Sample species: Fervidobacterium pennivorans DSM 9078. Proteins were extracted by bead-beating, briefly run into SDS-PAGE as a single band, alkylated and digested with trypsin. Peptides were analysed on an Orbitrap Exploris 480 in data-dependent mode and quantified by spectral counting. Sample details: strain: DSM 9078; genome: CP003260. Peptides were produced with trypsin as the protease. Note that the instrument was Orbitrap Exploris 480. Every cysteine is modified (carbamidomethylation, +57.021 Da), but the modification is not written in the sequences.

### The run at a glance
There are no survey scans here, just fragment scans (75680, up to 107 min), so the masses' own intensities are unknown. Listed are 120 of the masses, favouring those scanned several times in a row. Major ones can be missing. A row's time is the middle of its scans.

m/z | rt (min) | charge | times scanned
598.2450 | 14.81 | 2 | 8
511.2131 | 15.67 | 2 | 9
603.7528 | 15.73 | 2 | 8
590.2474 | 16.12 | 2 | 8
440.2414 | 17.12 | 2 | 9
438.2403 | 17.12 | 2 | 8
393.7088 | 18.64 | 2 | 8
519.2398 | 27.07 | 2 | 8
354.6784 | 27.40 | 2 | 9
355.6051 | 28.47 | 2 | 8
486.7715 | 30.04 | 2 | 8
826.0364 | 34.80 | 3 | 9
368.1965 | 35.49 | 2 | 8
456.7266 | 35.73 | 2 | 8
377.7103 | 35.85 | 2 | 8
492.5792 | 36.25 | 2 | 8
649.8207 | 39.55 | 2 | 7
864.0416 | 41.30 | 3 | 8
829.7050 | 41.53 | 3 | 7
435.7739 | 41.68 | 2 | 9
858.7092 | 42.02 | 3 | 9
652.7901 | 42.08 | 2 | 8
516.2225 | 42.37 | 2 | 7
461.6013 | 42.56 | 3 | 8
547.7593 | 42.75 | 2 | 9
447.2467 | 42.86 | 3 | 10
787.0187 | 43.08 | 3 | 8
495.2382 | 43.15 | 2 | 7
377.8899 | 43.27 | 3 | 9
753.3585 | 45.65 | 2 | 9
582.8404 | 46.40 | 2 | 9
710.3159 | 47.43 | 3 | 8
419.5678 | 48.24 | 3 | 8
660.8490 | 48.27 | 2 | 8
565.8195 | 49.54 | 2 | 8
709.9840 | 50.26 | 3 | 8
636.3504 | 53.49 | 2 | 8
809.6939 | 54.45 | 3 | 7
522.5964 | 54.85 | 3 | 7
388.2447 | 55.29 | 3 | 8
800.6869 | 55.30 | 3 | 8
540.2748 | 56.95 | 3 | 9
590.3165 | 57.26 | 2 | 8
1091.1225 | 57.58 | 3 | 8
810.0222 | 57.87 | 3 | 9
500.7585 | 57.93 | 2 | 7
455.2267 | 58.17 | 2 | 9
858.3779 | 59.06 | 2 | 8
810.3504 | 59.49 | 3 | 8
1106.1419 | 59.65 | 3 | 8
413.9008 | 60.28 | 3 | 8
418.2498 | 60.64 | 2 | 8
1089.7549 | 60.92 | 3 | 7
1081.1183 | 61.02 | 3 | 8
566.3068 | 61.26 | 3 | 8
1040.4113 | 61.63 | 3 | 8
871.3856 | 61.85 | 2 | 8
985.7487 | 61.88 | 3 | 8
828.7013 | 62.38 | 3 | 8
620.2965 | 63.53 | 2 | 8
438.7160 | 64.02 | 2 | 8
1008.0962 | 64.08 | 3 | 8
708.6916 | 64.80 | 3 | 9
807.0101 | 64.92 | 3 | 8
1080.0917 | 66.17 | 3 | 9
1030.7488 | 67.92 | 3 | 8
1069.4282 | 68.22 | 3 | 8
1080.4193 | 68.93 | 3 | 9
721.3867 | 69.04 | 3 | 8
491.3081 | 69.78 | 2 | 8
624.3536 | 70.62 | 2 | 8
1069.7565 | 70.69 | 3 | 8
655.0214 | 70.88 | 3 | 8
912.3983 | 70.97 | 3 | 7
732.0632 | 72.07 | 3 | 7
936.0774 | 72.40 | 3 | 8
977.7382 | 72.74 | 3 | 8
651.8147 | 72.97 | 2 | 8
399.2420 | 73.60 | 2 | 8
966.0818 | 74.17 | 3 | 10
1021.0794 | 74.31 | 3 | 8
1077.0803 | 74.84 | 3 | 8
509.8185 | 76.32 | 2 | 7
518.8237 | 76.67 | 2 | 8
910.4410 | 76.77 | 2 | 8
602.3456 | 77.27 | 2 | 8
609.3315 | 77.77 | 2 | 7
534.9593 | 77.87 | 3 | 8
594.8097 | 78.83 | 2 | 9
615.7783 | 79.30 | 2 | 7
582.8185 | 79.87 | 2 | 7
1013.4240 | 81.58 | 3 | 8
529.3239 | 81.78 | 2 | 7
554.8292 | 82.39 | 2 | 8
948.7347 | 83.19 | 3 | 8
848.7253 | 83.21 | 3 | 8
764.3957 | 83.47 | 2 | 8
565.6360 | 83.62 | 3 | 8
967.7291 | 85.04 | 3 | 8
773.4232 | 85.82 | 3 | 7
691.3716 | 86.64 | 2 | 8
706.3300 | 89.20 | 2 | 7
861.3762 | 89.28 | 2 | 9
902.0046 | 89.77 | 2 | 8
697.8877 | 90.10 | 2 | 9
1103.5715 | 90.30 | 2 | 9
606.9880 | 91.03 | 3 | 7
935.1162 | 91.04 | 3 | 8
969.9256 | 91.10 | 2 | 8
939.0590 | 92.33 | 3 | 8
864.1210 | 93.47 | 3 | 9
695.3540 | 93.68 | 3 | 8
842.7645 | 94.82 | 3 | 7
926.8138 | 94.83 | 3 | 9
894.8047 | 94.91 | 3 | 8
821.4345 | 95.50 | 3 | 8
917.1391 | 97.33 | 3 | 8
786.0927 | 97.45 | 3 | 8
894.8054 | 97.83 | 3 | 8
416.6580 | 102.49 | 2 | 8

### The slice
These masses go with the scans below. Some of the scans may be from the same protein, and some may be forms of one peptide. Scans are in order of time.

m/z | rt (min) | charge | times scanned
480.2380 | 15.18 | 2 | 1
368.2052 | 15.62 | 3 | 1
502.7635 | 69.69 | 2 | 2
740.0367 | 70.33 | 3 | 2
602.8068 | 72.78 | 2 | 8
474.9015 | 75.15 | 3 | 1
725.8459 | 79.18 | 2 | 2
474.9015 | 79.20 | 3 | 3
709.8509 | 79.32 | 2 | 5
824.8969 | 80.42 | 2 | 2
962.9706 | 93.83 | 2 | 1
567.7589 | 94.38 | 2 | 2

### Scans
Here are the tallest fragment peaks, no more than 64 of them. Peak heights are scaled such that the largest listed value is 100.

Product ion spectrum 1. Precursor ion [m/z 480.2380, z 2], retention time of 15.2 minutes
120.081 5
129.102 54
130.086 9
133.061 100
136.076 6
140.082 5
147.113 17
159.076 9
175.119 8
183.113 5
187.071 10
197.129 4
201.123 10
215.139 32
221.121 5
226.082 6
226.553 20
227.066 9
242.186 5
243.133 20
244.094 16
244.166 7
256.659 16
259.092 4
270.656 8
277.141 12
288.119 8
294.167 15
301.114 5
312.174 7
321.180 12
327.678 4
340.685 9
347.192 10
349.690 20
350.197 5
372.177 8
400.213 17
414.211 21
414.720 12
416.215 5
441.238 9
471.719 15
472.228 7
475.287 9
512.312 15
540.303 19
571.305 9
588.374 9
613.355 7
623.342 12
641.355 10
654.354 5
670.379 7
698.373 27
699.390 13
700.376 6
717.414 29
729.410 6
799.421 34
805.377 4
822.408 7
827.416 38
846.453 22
Likeliest peptide: HRFVTGEN (confidence 99%)
From: Uncharacterized protein (Ferpe_1343, H9UD27)
Annotation: 133.06 is y1; 822.41 is y7; 294.17 is b2; 441.24 is b3; 540.30 is b4; 270.66 is b4^2; 641.36 is b5; 321.18 is b5^2; 698.37 is b6; 349.69 is b6^2; 827.42 is b7; 414.21 is b7^2; 244.09 is y2-18; 301.11 is y3-18; 805.38 is y7-17; 277.14 is b2-17; 623.34 is b5-18; 312.17 is b5-18^2; 340.69 is b6-18^2; 512.31 is a4; 613.36 is a5; 670.38 is a6; 799.42 is a7; 159.08 is int TG; 183.11 is int VT-18; 187.07 is int GE; 201.12 is int VT; 288.12 is int TGE; 120.08 is imm F

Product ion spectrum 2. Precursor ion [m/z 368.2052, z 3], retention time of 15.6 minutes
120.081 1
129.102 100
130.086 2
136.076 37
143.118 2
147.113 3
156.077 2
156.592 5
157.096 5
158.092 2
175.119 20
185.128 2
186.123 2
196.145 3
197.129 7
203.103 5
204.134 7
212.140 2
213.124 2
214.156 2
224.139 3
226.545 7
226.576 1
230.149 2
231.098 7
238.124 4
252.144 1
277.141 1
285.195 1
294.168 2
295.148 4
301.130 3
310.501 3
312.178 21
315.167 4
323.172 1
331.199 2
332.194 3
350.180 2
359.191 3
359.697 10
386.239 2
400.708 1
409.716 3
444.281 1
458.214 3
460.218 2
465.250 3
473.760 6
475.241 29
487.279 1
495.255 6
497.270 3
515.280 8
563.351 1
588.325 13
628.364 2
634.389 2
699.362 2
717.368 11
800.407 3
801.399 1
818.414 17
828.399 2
Likeliest peptide: GVKTEIYHR (confidence 99%)
From: Uncharacterized protein (Ferpe_1343, H9UD27)
Annotation: 175.12 is y1; 312.18 is y2; 156.59 is y2^2; 475.24 is y3; 238.12 is y3^2; 588.33 is y4; 717.37 is y5; 359.19 is y5^2; 818.41 is y6; 409.72 is y6^2; 473.76 is y7^2; 157.10 is b2; 285.20 is b3; 386.24 is b4; 515.28 is b5; 628.36 is b6; 158.09 is y1-17; 294.17 is y2-18; 295.15 is y2-17; 458.21 is y3-17; 699.36 is y5-18; 350.18 is y5-18^2; 800.41 is y6-18; 400.71 is y6-18^2; 465.25 is y7-17^2; 497.27 is b5-18; 129.10 is a2; 203.10 is int TE-28; 212.14 is int KT-18; 230.15 is int KT; 231.10 is int TE; 301.13 is int YH; 136.08 is imm Y

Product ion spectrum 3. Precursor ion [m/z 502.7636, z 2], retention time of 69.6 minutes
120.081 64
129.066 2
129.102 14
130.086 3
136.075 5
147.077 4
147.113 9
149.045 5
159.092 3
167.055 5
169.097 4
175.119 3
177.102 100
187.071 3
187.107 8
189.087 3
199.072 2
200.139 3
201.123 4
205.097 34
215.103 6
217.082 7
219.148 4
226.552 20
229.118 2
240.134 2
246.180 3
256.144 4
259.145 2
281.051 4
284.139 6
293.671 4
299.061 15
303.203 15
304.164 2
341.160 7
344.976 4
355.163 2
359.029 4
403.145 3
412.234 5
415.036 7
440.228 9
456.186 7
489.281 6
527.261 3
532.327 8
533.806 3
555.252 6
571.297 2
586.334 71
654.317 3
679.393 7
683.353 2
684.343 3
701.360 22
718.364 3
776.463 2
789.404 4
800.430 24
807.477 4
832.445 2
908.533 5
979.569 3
Likeliest peptide: GFVDPWGVK (confidence 99%)
From: Uncharacterized protein (Ferpe_1343, H9UD27)
Annotation: 147.11 is y1; 246.18 is y2; 303.20 is y3; 489.28 is y4; 586.33 is y5; 293.67 is y5^2; 701.36 is y6; 800.43 is y7; 205.10 is b2; 304.16 is b3; 129.10 is y1-18; 130.09 is y1-17; 683.35 is y6-18; 177.10 is a2; 187.11 is int VD-28; 215.10 is int VD; 256.14 is int PW-28; 284.14 is int PW; 341.16 is int PWG; 440.23 is int PWGV; 456.19 is int DPWG; 120.08 is imm F; 159.09 is imm W

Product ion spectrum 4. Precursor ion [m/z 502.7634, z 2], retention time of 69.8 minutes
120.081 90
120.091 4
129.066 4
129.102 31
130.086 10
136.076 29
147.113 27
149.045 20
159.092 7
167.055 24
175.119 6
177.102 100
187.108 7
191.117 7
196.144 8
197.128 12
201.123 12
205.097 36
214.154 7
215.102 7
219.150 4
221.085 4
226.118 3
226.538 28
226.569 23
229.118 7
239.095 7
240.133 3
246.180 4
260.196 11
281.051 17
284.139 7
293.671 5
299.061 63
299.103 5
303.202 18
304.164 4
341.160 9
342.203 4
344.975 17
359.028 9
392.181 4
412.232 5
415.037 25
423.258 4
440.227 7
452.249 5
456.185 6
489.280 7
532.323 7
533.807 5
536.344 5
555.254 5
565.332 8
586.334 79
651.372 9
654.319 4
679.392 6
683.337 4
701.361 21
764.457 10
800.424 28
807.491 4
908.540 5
Same precursor as scan 3 and at about the same time. The peaks in common include that scan's y1, y2, y3, y4, y5, y5^2, y6 and y7.
Likeliest peptide: GFVDPWGVK (confidence 99%)
From: Uncharacterized protein (Ferpe_1343, H9UD27)
Annotation: 147.11 is y1; 246.18 is y2; 303.20 is y3; 489.28 is y4; 586.33 is y5; 293.67 is y5^2; 701.36 is y6; 800.42 is y7; 205.10 is b2; 304.16 is b3; 129.10 is y1-18; 130.09 is y1-17; 177.10 is a2; 187.11 is int VD-28; 215.10 is int VD; 284.14 is int PW; 341.16 is int PWG; 440.23 is int PWGV; 456.19 is int DPWG; 120.08 is imm F; 159.09 is imm W

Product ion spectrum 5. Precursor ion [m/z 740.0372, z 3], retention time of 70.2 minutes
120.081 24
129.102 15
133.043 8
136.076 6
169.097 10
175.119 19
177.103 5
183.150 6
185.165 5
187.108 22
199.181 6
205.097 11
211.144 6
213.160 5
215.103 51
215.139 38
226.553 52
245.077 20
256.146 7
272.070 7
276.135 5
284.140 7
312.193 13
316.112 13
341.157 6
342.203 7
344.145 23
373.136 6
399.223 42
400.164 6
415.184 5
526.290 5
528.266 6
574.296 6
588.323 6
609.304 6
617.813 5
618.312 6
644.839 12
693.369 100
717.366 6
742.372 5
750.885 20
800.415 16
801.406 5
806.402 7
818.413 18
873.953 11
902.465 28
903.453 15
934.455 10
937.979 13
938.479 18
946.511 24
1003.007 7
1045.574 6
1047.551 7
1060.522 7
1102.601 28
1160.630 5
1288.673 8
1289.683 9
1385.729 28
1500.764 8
Relative to scan 2, the neutral mass is about 1115.50 Da heavier. Recurring here: that scan's y1, y4, y5 and y6.
Likeliest peptide: VDEAGFVDPWGVKTEIYHR (confidence 99%)
From: Uncharacterized protein (Ferpe_1343, H9UD27)
Annotation: 175.12 is y1; 588.32 is y4; 717.37 is y5; 818.41 is y6; 946.51 is y7; 1045.57 is y8; 1102.60 is y9; 1288.67 is y10; 644.84 is y10^2; 1385.73 is y11; 693.37 is y11^2; 1500.76 is y12; 750.89 is y12^2; 800.42 is y13^2; 873.95 is y14^2; 902.47 is y15^2; 937.98 is y16^2; 215.10 is b2; 344.15 is b3; 415.18 is b4; 742.37 is b14-18^2; 187.11 is a2; 177.10 is int GF-28; 205.10 is int GF; 245.08 is int DE; 256.15 is int PW-28; 276.14 is int AGF; 284.14 is int PW; 316.11 is int DEA; 373.14 is int DEAG; 120.08 is imm F; 136.08 is imm Y; 938.48 is y16^2 13C; 1289.68 is y10 13C

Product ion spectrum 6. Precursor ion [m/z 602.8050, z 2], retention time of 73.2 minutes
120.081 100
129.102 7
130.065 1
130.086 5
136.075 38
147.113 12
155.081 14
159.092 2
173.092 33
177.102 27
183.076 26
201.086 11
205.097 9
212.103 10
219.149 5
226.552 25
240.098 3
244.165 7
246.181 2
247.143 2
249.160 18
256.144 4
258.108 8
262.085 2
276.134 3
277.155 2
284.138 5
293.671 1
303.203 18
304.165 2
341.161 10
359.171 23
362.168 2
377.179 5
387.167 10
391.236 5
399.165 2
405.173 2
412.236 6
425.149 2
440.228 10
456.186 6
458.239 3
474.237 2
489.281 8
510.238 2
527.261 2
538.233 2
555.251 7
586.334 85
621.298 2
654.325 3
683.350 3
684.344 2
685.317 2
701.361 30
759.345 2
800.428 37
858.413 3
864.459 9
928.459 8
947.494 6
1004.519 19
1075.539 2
Relative to scan 3, this peptide measures about 200.08 Da heavier. Shared peaks include that scan's y1, y2, y3, y4, y5, y5^2, y6 and y7. Shifted by that mass: that scan's b2 to 405.17 (b4 here).
Likeliest peptide: EAGFVDPWGVK (confidence 99%)
From: Uncharacterized protein (Ferpe_1343, H9UD27)
Annotation: 147.11 is y1; 246.18 is y2; 303.20 is y3; 489.28 is y4; 586.33 is y5; 293.67 is y5^2; 701.36 is y6; 800.43 is y7; 947.49 is y8; 1004.52 is y9; 201.09 is b2; 258.11 is b3; 405.17 is b4; 129.10 is y1-18; 130.09 is y1-17; 683.35 is y6-18; 183.08 is b2-18; 240.10 is b3-18; 387.17 is b4-18; 173.09 is a2; 377.18 is a4; 177.10 is int GF-28; 205.10 is int GF; 219.15 is int FV-28; 247.14 is int FV; 256.14 is int PW-28; 276.13 is int AGF; 284.14 is int PW; 304.17 is int GFV; 341.16 is int PWG; 362.17 is int FVD; 399.17 is int DPW; 440.23 is int PWGV; 456.19 is int DPWG; 120.08 is imm F; 159.09 is imm W

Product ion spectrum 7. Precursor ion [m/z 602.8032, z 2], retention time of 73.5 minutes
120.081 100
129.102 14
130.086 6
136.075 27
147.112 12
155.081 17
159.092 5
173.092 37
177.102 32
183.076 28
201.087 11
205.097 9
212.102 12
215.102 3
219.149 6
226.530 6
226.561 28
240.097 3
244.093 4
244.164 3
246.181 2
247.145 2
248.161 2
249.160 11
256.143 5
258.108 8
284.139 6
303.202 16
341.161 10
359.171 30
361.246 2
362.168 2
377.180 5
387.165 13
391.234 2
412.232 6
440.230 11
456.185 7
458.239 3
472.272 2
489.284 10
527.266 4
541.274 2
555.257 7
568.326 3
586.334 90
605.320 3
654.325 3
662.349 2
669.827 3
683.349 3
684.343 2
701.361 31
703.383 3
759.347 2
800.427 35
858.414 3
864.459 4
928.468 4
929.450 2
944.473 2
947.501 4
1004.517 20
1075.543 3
Same precursor as scan 6 and at about the same time. The peaks in common include scan 6's y2, y3, y4, y5, y6, y7, y8 and y9.
Likeliest peptide: EAGFVDPWGVK (confidence 99%)
From: Uncharacterized protein (Ferpe_1343, H9UD27)
Annotation: 147.11 is y1; 246.18 is y2; 303.20 is y3; 489.28 is y4; 586.33 is y5; 701.36 is y6; 800.43 is y7; 947.50 is y8; 1004.52 is y9; 201.09 is b2; 258.11 is b3; 129.10 is y1-18; 130.09 is y1-17; 683.35 is y6-18; 183.08 is b2-18; 240.10 is b3-18; 387.17 is b4-18; 173.09 is a2; 177.10 is int GF-28; 205.10 is int GF; 215.10 is int VD; 219.15 is int FV-28; 247.15 is int FV; 256.14 is int PW-28; 284.14 is int PW; 341.16 is int PWG; 362.17 is int FVD; 440.23 is int PWGV; 456.19 is int DPWG; 120.08 is imm F; 159.09 is imm W

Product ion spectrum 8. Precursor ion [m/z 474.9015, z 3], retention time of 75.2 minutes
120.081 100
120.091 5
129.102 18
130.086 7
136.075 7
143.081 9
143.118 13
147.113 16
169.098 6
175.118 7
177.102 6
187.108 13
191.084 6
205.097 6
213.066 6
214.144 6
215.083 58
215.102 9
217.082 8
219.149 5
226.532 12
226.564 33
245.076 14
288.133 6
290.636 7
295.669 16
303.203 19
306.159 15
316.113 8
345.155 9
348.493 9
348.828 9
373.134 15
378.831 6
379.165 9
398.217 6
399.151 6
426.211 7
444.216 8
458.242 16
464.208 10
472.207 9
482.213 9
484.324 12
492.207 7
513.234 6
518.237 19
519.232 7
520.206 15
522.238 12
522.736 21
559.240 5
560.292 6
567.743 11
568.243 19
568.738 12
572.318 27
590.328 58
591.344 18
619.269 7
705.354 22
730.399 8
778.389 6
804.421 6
Relative to scan 6, the neutral mass is about 218.09 Da heavier. Recurring here: that scan's y1 and y3. Moved by the same mass: that scan's y5 to 804.42 (y7 here).
Likeliest peptide: VDEAGFVDPW[Trp->Kynurenin]GVK (confidence 90%)
From: Uncharacterized protein (Ferpe_1343, H9UD27)
Annotation: 147.11 is y1; 303.20 is y3; 590.33 is y5; 295.67 is y5^2; 705.35 is y6; 804.42 is y7; 215.10 is b2; 472.21 is b5; 619.27 is b6; 129.10 is y1-18; 130.09 is y1-17; 187.11 is a2; 316.11 is int DEA; 345.16 is int PW[Trp->Kynurenin]G; 373.13 is int DEAG; 120.08 is imm F

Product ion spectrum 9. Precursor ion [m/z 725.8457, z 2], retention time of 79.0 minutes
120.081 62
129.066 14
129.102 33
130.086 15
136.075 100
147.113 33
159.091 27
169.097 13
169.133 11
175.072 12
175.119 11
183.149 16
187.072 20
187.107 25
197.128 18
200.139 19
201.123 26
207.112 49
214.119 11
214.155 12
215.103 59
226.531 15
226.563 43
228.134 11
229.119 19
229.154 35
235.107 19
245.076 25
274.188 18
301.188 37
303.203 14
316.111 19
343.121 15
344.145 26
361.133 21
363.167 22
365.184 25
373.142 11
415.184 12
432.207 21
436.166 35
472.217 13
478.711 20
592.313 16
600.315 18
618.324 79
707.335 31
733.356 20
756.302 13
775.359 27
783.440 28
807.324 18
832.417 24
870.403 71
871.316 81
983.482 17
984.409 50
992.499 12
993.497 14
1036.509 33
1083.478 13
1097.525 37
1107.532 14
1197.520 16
Compared with scan 8, the neutral mass is about 27.99 Da heavier. Recurring here: that scan's b2, y1 and y3. Shifted by that mass: that scan's y5 to 618.32, y6 to 733.36, y7 to 832.42.
Likeliest peptide: VDEAGFVDPW[Dioxidation]GVK (confidence 90%)
From: Uncharacterized protein (Ferpe_1343, H9UD27)
Annotation: 147.11 is y1; 303.20 is y3; 618.32 is y5; 733.36 is y6; 832.42 is y7; 1036.51 is y9; 215.10 is b2; 344.15 is b3; 415.18 is b4; 129.10 is y1-18; 130.09 is y1-17; 229.15 is y2-17; 187.11 is a2; 316.11 is int DEA; 472.22 is int PW[Dioxidation]GV; 120.08 is imm F; 159.09 is imm W

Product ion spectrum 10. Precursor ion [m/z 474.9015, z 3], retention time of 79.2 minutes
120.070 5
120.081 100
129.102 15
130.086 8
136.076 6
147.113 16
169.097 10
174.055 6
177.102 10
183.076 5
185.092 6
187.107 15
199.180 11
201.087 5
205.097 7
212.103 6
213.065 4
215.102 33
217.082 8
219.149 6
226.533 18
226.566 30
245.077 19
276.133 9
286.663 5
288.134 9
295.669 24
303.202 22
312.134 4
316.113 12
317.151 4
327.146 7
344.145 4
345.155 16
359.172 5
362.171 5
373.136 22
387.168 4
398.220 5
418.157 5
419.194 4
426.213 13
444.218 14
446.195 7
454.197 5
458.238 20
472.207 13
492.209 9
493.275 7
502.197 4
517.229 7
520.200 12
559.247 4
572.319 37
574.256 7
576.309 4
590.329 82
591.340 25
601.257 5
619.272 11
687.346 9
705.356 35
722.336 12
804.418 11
Same precursor as scan 8, but 4 min later. Shared peaks include that scan's b5, b6, y1, y3, y5, y5^2, y6 and y7.
Likeliest peptide: VDEAGFVDPW[Trp->Kynurenin]GVK (confidence 90%)
From: Uncharacterized protein (Ferpe_1343, H9UD27)
Annotation: 147.11 is y1; 303.20 is y3; 493.28 is y4; 590.33 is y5; 295.67 is y5^2; 705.36 is y6; 804.42 is y7; 215.10 is b2; 344.15 is b3; 472.21 is b5; 619.27 is b6; 129.10 is y1-18; 130.09 is y1-17; 687.35 is y6-18; 454.20 is b5-18; 601.26 is b6-18; 187.11 is a2; 177.10 is int GF-28; 183.08 is int EA-18; 201.09 is int EA; 205.10 is int GF; 217.08 is int DE-28; 245.08 is int DE; 276.13 is int AGF; 288.13 is int PW[Trp->Kynurenin]; 316.11 is int DEA; 345.16 is int PW[Trp->Kynurenin]G; 362.17 is int FVD; 373.14 is int DEAG; 419.19 is int GFVD; 120.08 is imm F

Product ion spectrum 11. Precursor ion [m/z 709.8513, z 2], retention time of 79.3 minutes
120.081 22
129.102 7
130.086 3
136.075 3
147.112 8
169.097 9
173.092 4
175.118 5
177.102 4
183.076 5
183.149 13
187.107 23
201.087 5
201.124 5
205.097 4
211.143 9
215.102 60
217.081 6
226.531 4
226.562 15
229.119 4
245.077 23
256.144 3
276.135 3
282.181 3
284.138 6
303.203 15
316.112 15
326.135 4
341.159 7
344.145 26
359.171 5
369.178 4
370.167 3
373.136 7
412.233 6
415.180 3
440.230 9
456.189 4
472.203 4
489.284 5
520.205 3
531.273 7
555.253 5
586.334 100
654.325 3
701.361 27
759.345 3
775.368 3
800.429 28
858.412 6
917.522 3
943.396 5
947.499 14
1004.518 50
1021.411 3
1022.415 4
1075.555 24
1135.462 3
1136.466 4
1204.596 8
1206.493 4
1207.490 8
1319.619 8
Compared with scan 8, the neutral mass is about 3.99 Da lighter. Shared peaks include scan 8's b2, b5, y1 and y3. Moved by the same mass: scan 8's y5 to 586.33, y6 to 701.36, y7 to 800.43.
Likeliest peptide: VDEAGFVDPWGVK (confidence 99%)
From: Uncharacterized protein (Ferpe_1343, H9UD27)
Annotation: 147.11 is y1; 303.20 is y3; 489.28 is y4; 586.33 is y5; 701.36 is y6; 800.43 is y7; 947.50 is y8; 1004.52 is y9; 1075.56 is y10; 1204.60 is y11; 1319.62 is y12; 215.10 is b2; 344.15 is b3; 415.18 is b4; 472.20 is b5; 129.10 is y1-18; 130.09 is y1-17; 326.14 is b3-18; 187.11 is a2; 173.09 is int EA-28; 177.10 is int GF-28; 183.08 is int EA-18; 201.09 is int EA; 205.10 is int GF; 217.08 is int DE-28; 245.08 is int DE; 256.14 is int PW-28; 276.14 is int AGF; 284.14 is int PW; 316.11 is int DEA; 341.16 is int PWG; 373.14 is int DEAG; 440.23 is int PWGV; 456.19 is int DPWG; 120.08 is imm F

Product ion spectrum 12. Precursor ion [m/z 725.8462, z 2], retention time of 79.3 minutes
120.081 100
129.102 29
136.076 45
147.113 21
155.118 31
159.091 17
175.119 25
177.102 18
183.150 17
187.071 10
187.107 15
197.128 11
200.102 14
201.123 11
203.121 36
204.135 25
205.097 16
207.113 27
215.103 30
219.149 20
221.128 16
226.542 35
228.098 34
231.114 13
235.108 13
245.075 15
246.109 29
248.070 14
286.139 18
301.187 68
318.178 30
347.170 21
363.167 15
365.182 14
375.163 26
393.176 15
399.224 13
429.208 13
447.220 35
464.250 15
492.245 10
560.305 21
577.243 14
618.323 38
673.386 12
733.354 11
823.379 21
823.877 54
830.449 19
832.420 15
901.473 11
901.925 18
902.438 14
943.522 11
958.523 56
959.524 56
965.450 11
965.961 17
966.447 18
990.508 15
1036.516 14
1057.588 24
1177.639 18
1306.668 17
Same precursor as scan 9 and at about the same time. The peaks in common include scan 9's b2, y1, y5, y6, y7 and y9.
Likeliest peptide: VDEAGFVDPW[Dioxidation]GVK (confidence 70%)
From: Uncharacterized protein (Ferpe_1343, H9UD27), if the peptide is right
Annotation: 147.11 is y1; 618.32 is y5; 733.35 is y6; 832.42 is y7; 1036.52 is y9; 215.10 is b2; 129.10 is y1-18; 187.11 is a2; 120.08 is imm F; 159.09 is imm W

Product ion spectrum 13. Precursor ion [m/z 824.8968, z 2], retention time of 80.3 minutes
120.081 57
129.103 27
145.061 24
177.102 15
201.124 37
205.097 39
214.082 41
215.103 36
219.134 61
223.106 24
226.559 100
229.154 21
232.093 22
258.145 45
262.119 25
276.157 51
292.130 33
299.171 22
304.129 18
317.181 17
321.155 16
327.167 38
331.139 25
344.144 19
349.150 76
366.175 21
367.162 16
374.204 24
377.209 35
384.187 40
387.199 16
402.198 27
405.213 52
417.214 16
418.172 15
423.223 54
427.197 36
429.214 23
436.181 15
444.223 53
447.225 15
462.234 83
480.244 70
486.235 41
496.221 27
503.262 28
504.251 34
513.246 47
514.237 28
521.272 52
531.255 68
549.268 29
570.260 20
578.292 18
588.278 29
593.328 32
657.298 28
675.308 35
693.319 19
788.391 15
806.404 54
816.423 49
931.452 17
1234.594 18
Compared with scan 11, the neutral mass is about 230.09 Da heavier. Shared peaks include scan 11's b2 and b3. Shifted by that mass: that scan's y1 to 377.21 (y3 here), y5 to 816.42 (y7 here), y6 to 931.45 (y8 here), y9 to 1234.59 (y11 here).
Likeliest peptide: VDEAGFVDPWGVKTE (confidence 85%)
From: Uncharacterized protein (Ferpe_1343, H9UD27)
Annotation: 377.21 is y3; 816.42 is y7; 931.45 is y8; 1234.59 is y11; 215.10 is b2; 344.14 is b3; 120.08 is imm F

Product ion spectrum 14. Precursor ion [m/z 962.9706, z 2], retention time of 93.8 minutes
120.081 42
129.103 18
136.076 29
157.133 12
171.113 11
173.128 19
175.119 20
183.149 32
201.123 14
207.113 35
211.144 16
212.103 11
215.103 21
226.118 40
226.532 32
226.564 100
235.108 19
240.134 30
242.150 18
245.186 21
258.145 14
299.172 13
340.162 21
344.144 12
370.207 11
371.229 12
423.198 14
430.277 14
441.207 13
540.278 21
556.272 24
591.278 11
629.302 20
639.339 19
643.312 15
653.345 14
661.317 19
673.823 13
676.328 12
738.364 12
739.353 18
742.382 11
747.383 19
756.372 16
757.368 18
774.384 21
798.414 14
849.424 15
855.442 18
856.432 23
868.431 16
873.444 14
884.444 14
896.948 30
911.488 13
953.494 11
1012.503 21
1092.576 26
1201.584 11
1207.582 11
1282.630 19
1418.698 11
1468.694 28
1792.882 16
Against scan 13, this peptide measures about 276.15 Da heavier. The peaks in common include that scan's b2 and b3. Moved by the same mass: that scan's y3 to 653.35 (y5 here), y7 to 1092.58 (y9 here), y8 to 1207.58 (y10 here).
Likeliest peptide: VDEAGFVDPWGVKTEIY (confidence 75%)
From: Uncharacterized protein (Ferpe_1343, H9UD27), if the peptide is right
Annotation: 653.35 is y5; 1092.58 is y9; 1207.58 is y10; 215.10 is b2; 344.14 is b3; 747.38 is y13-17^2; 120.08 is imm F; 136.08 is imm Y

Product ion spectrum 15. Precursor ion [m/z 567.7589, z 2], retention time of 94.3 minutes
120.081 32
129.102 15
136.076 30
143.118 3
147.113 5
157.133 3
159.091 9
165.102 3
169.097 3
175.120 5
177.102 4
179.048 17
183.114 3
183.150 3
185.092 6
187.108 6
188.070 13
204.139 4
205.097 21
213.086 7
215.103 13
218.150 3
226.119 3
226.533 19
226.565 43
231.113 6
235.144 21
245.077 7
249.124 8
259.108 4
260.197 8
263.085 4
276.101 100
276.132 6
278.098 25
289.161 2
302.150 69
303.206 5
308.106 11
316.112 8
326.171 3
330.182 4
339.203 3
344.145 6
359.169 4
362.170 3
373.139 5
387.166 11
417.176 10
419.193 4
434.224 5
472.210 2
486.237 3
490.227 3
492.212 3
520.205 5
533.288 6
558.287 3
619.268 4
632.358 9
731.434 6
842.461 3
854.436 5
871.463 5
Relative to scan 11, this peptide measures about 284.18 Da lighter. The peaks in common include scan 11's b2 and b3. Moved by the same mass: scan 11's y4 to 205.10 (y1 here), y5 to 302.15 (y2 here), y6 to 417.18 (y3 here).
Likeliest peptide: VDEAGFVDPW (confidence 99%)
From: Uncharacterized protein (Ferpe_1343, H9UD27)
Annotation: 205.10 is y1; 302.15 is y2; 417.18 is y3; 215.10 is b2; 344.15 is b3; 619.27 is b6; 187.11 is a2; 276.13 is int AGF; 316.11 is int DEA; 362.17 is int FVD; 419.19 is int GFVD; 120.08 is imm F; 159.09 is imm W

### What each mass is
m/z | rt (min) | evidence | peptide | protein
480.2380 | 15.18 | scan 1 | HRFVTGEN | Uncharacterized protein (H9UD27)
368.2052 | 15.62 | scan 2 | GVKTEIYHR | Uncharacterized protein (H9UD27)
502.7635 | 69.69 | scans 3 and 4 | GFVDPWGVK | Uncharacterized protein (H9UD27)
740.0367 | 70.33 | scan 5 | VDEAGFVDPWGVKTEIYHR | Uncharacterized protein (H9UD27)
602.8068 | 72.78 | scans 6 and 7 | EAGFVDPWGVK | Uncharacterized protein (H9UD27)
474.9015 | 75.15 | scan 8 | VDEAGFVDPW[Trp->Kynurenin]GVK | Uncharacterized protein (H9UD27)
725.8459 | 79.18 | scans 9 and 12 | VDEAGFVDPW[Dioxidation]GVK | Uncharacterized protein (H9UD27)
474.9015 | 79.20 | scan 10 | VDEAGFVDPW[Trp->Kynurenin]GVK | Uncharacterized protein (H9UD27)
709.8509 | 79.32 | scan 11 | VDEAGFVDPWGVK | Uncharacterized protein (H9UD27)
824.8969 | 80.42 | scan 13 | VDEAGFVDPWGVKTE | Uncharacterized protein (H9UD27)
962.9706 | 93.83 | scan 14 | VDEAGFVDPWGVKTEIY (uncertain) | Uncharacterized protein (H9UD27), if the peptide is right
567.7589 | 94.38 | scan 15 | VDEAGFVDPW | Uncharacterized protein (H9UD27)

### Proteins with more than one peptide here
- Scans 1, 2, 3, 4, 5, 6, 7, 8, 9, 10, 11, 13 and 15: 8 peptides of Uncharacterized protein (Ferpe_1343, H9UD27). These scans cover residues 780-804 of its 804 residues. Scans 12 and 14 may belong here too.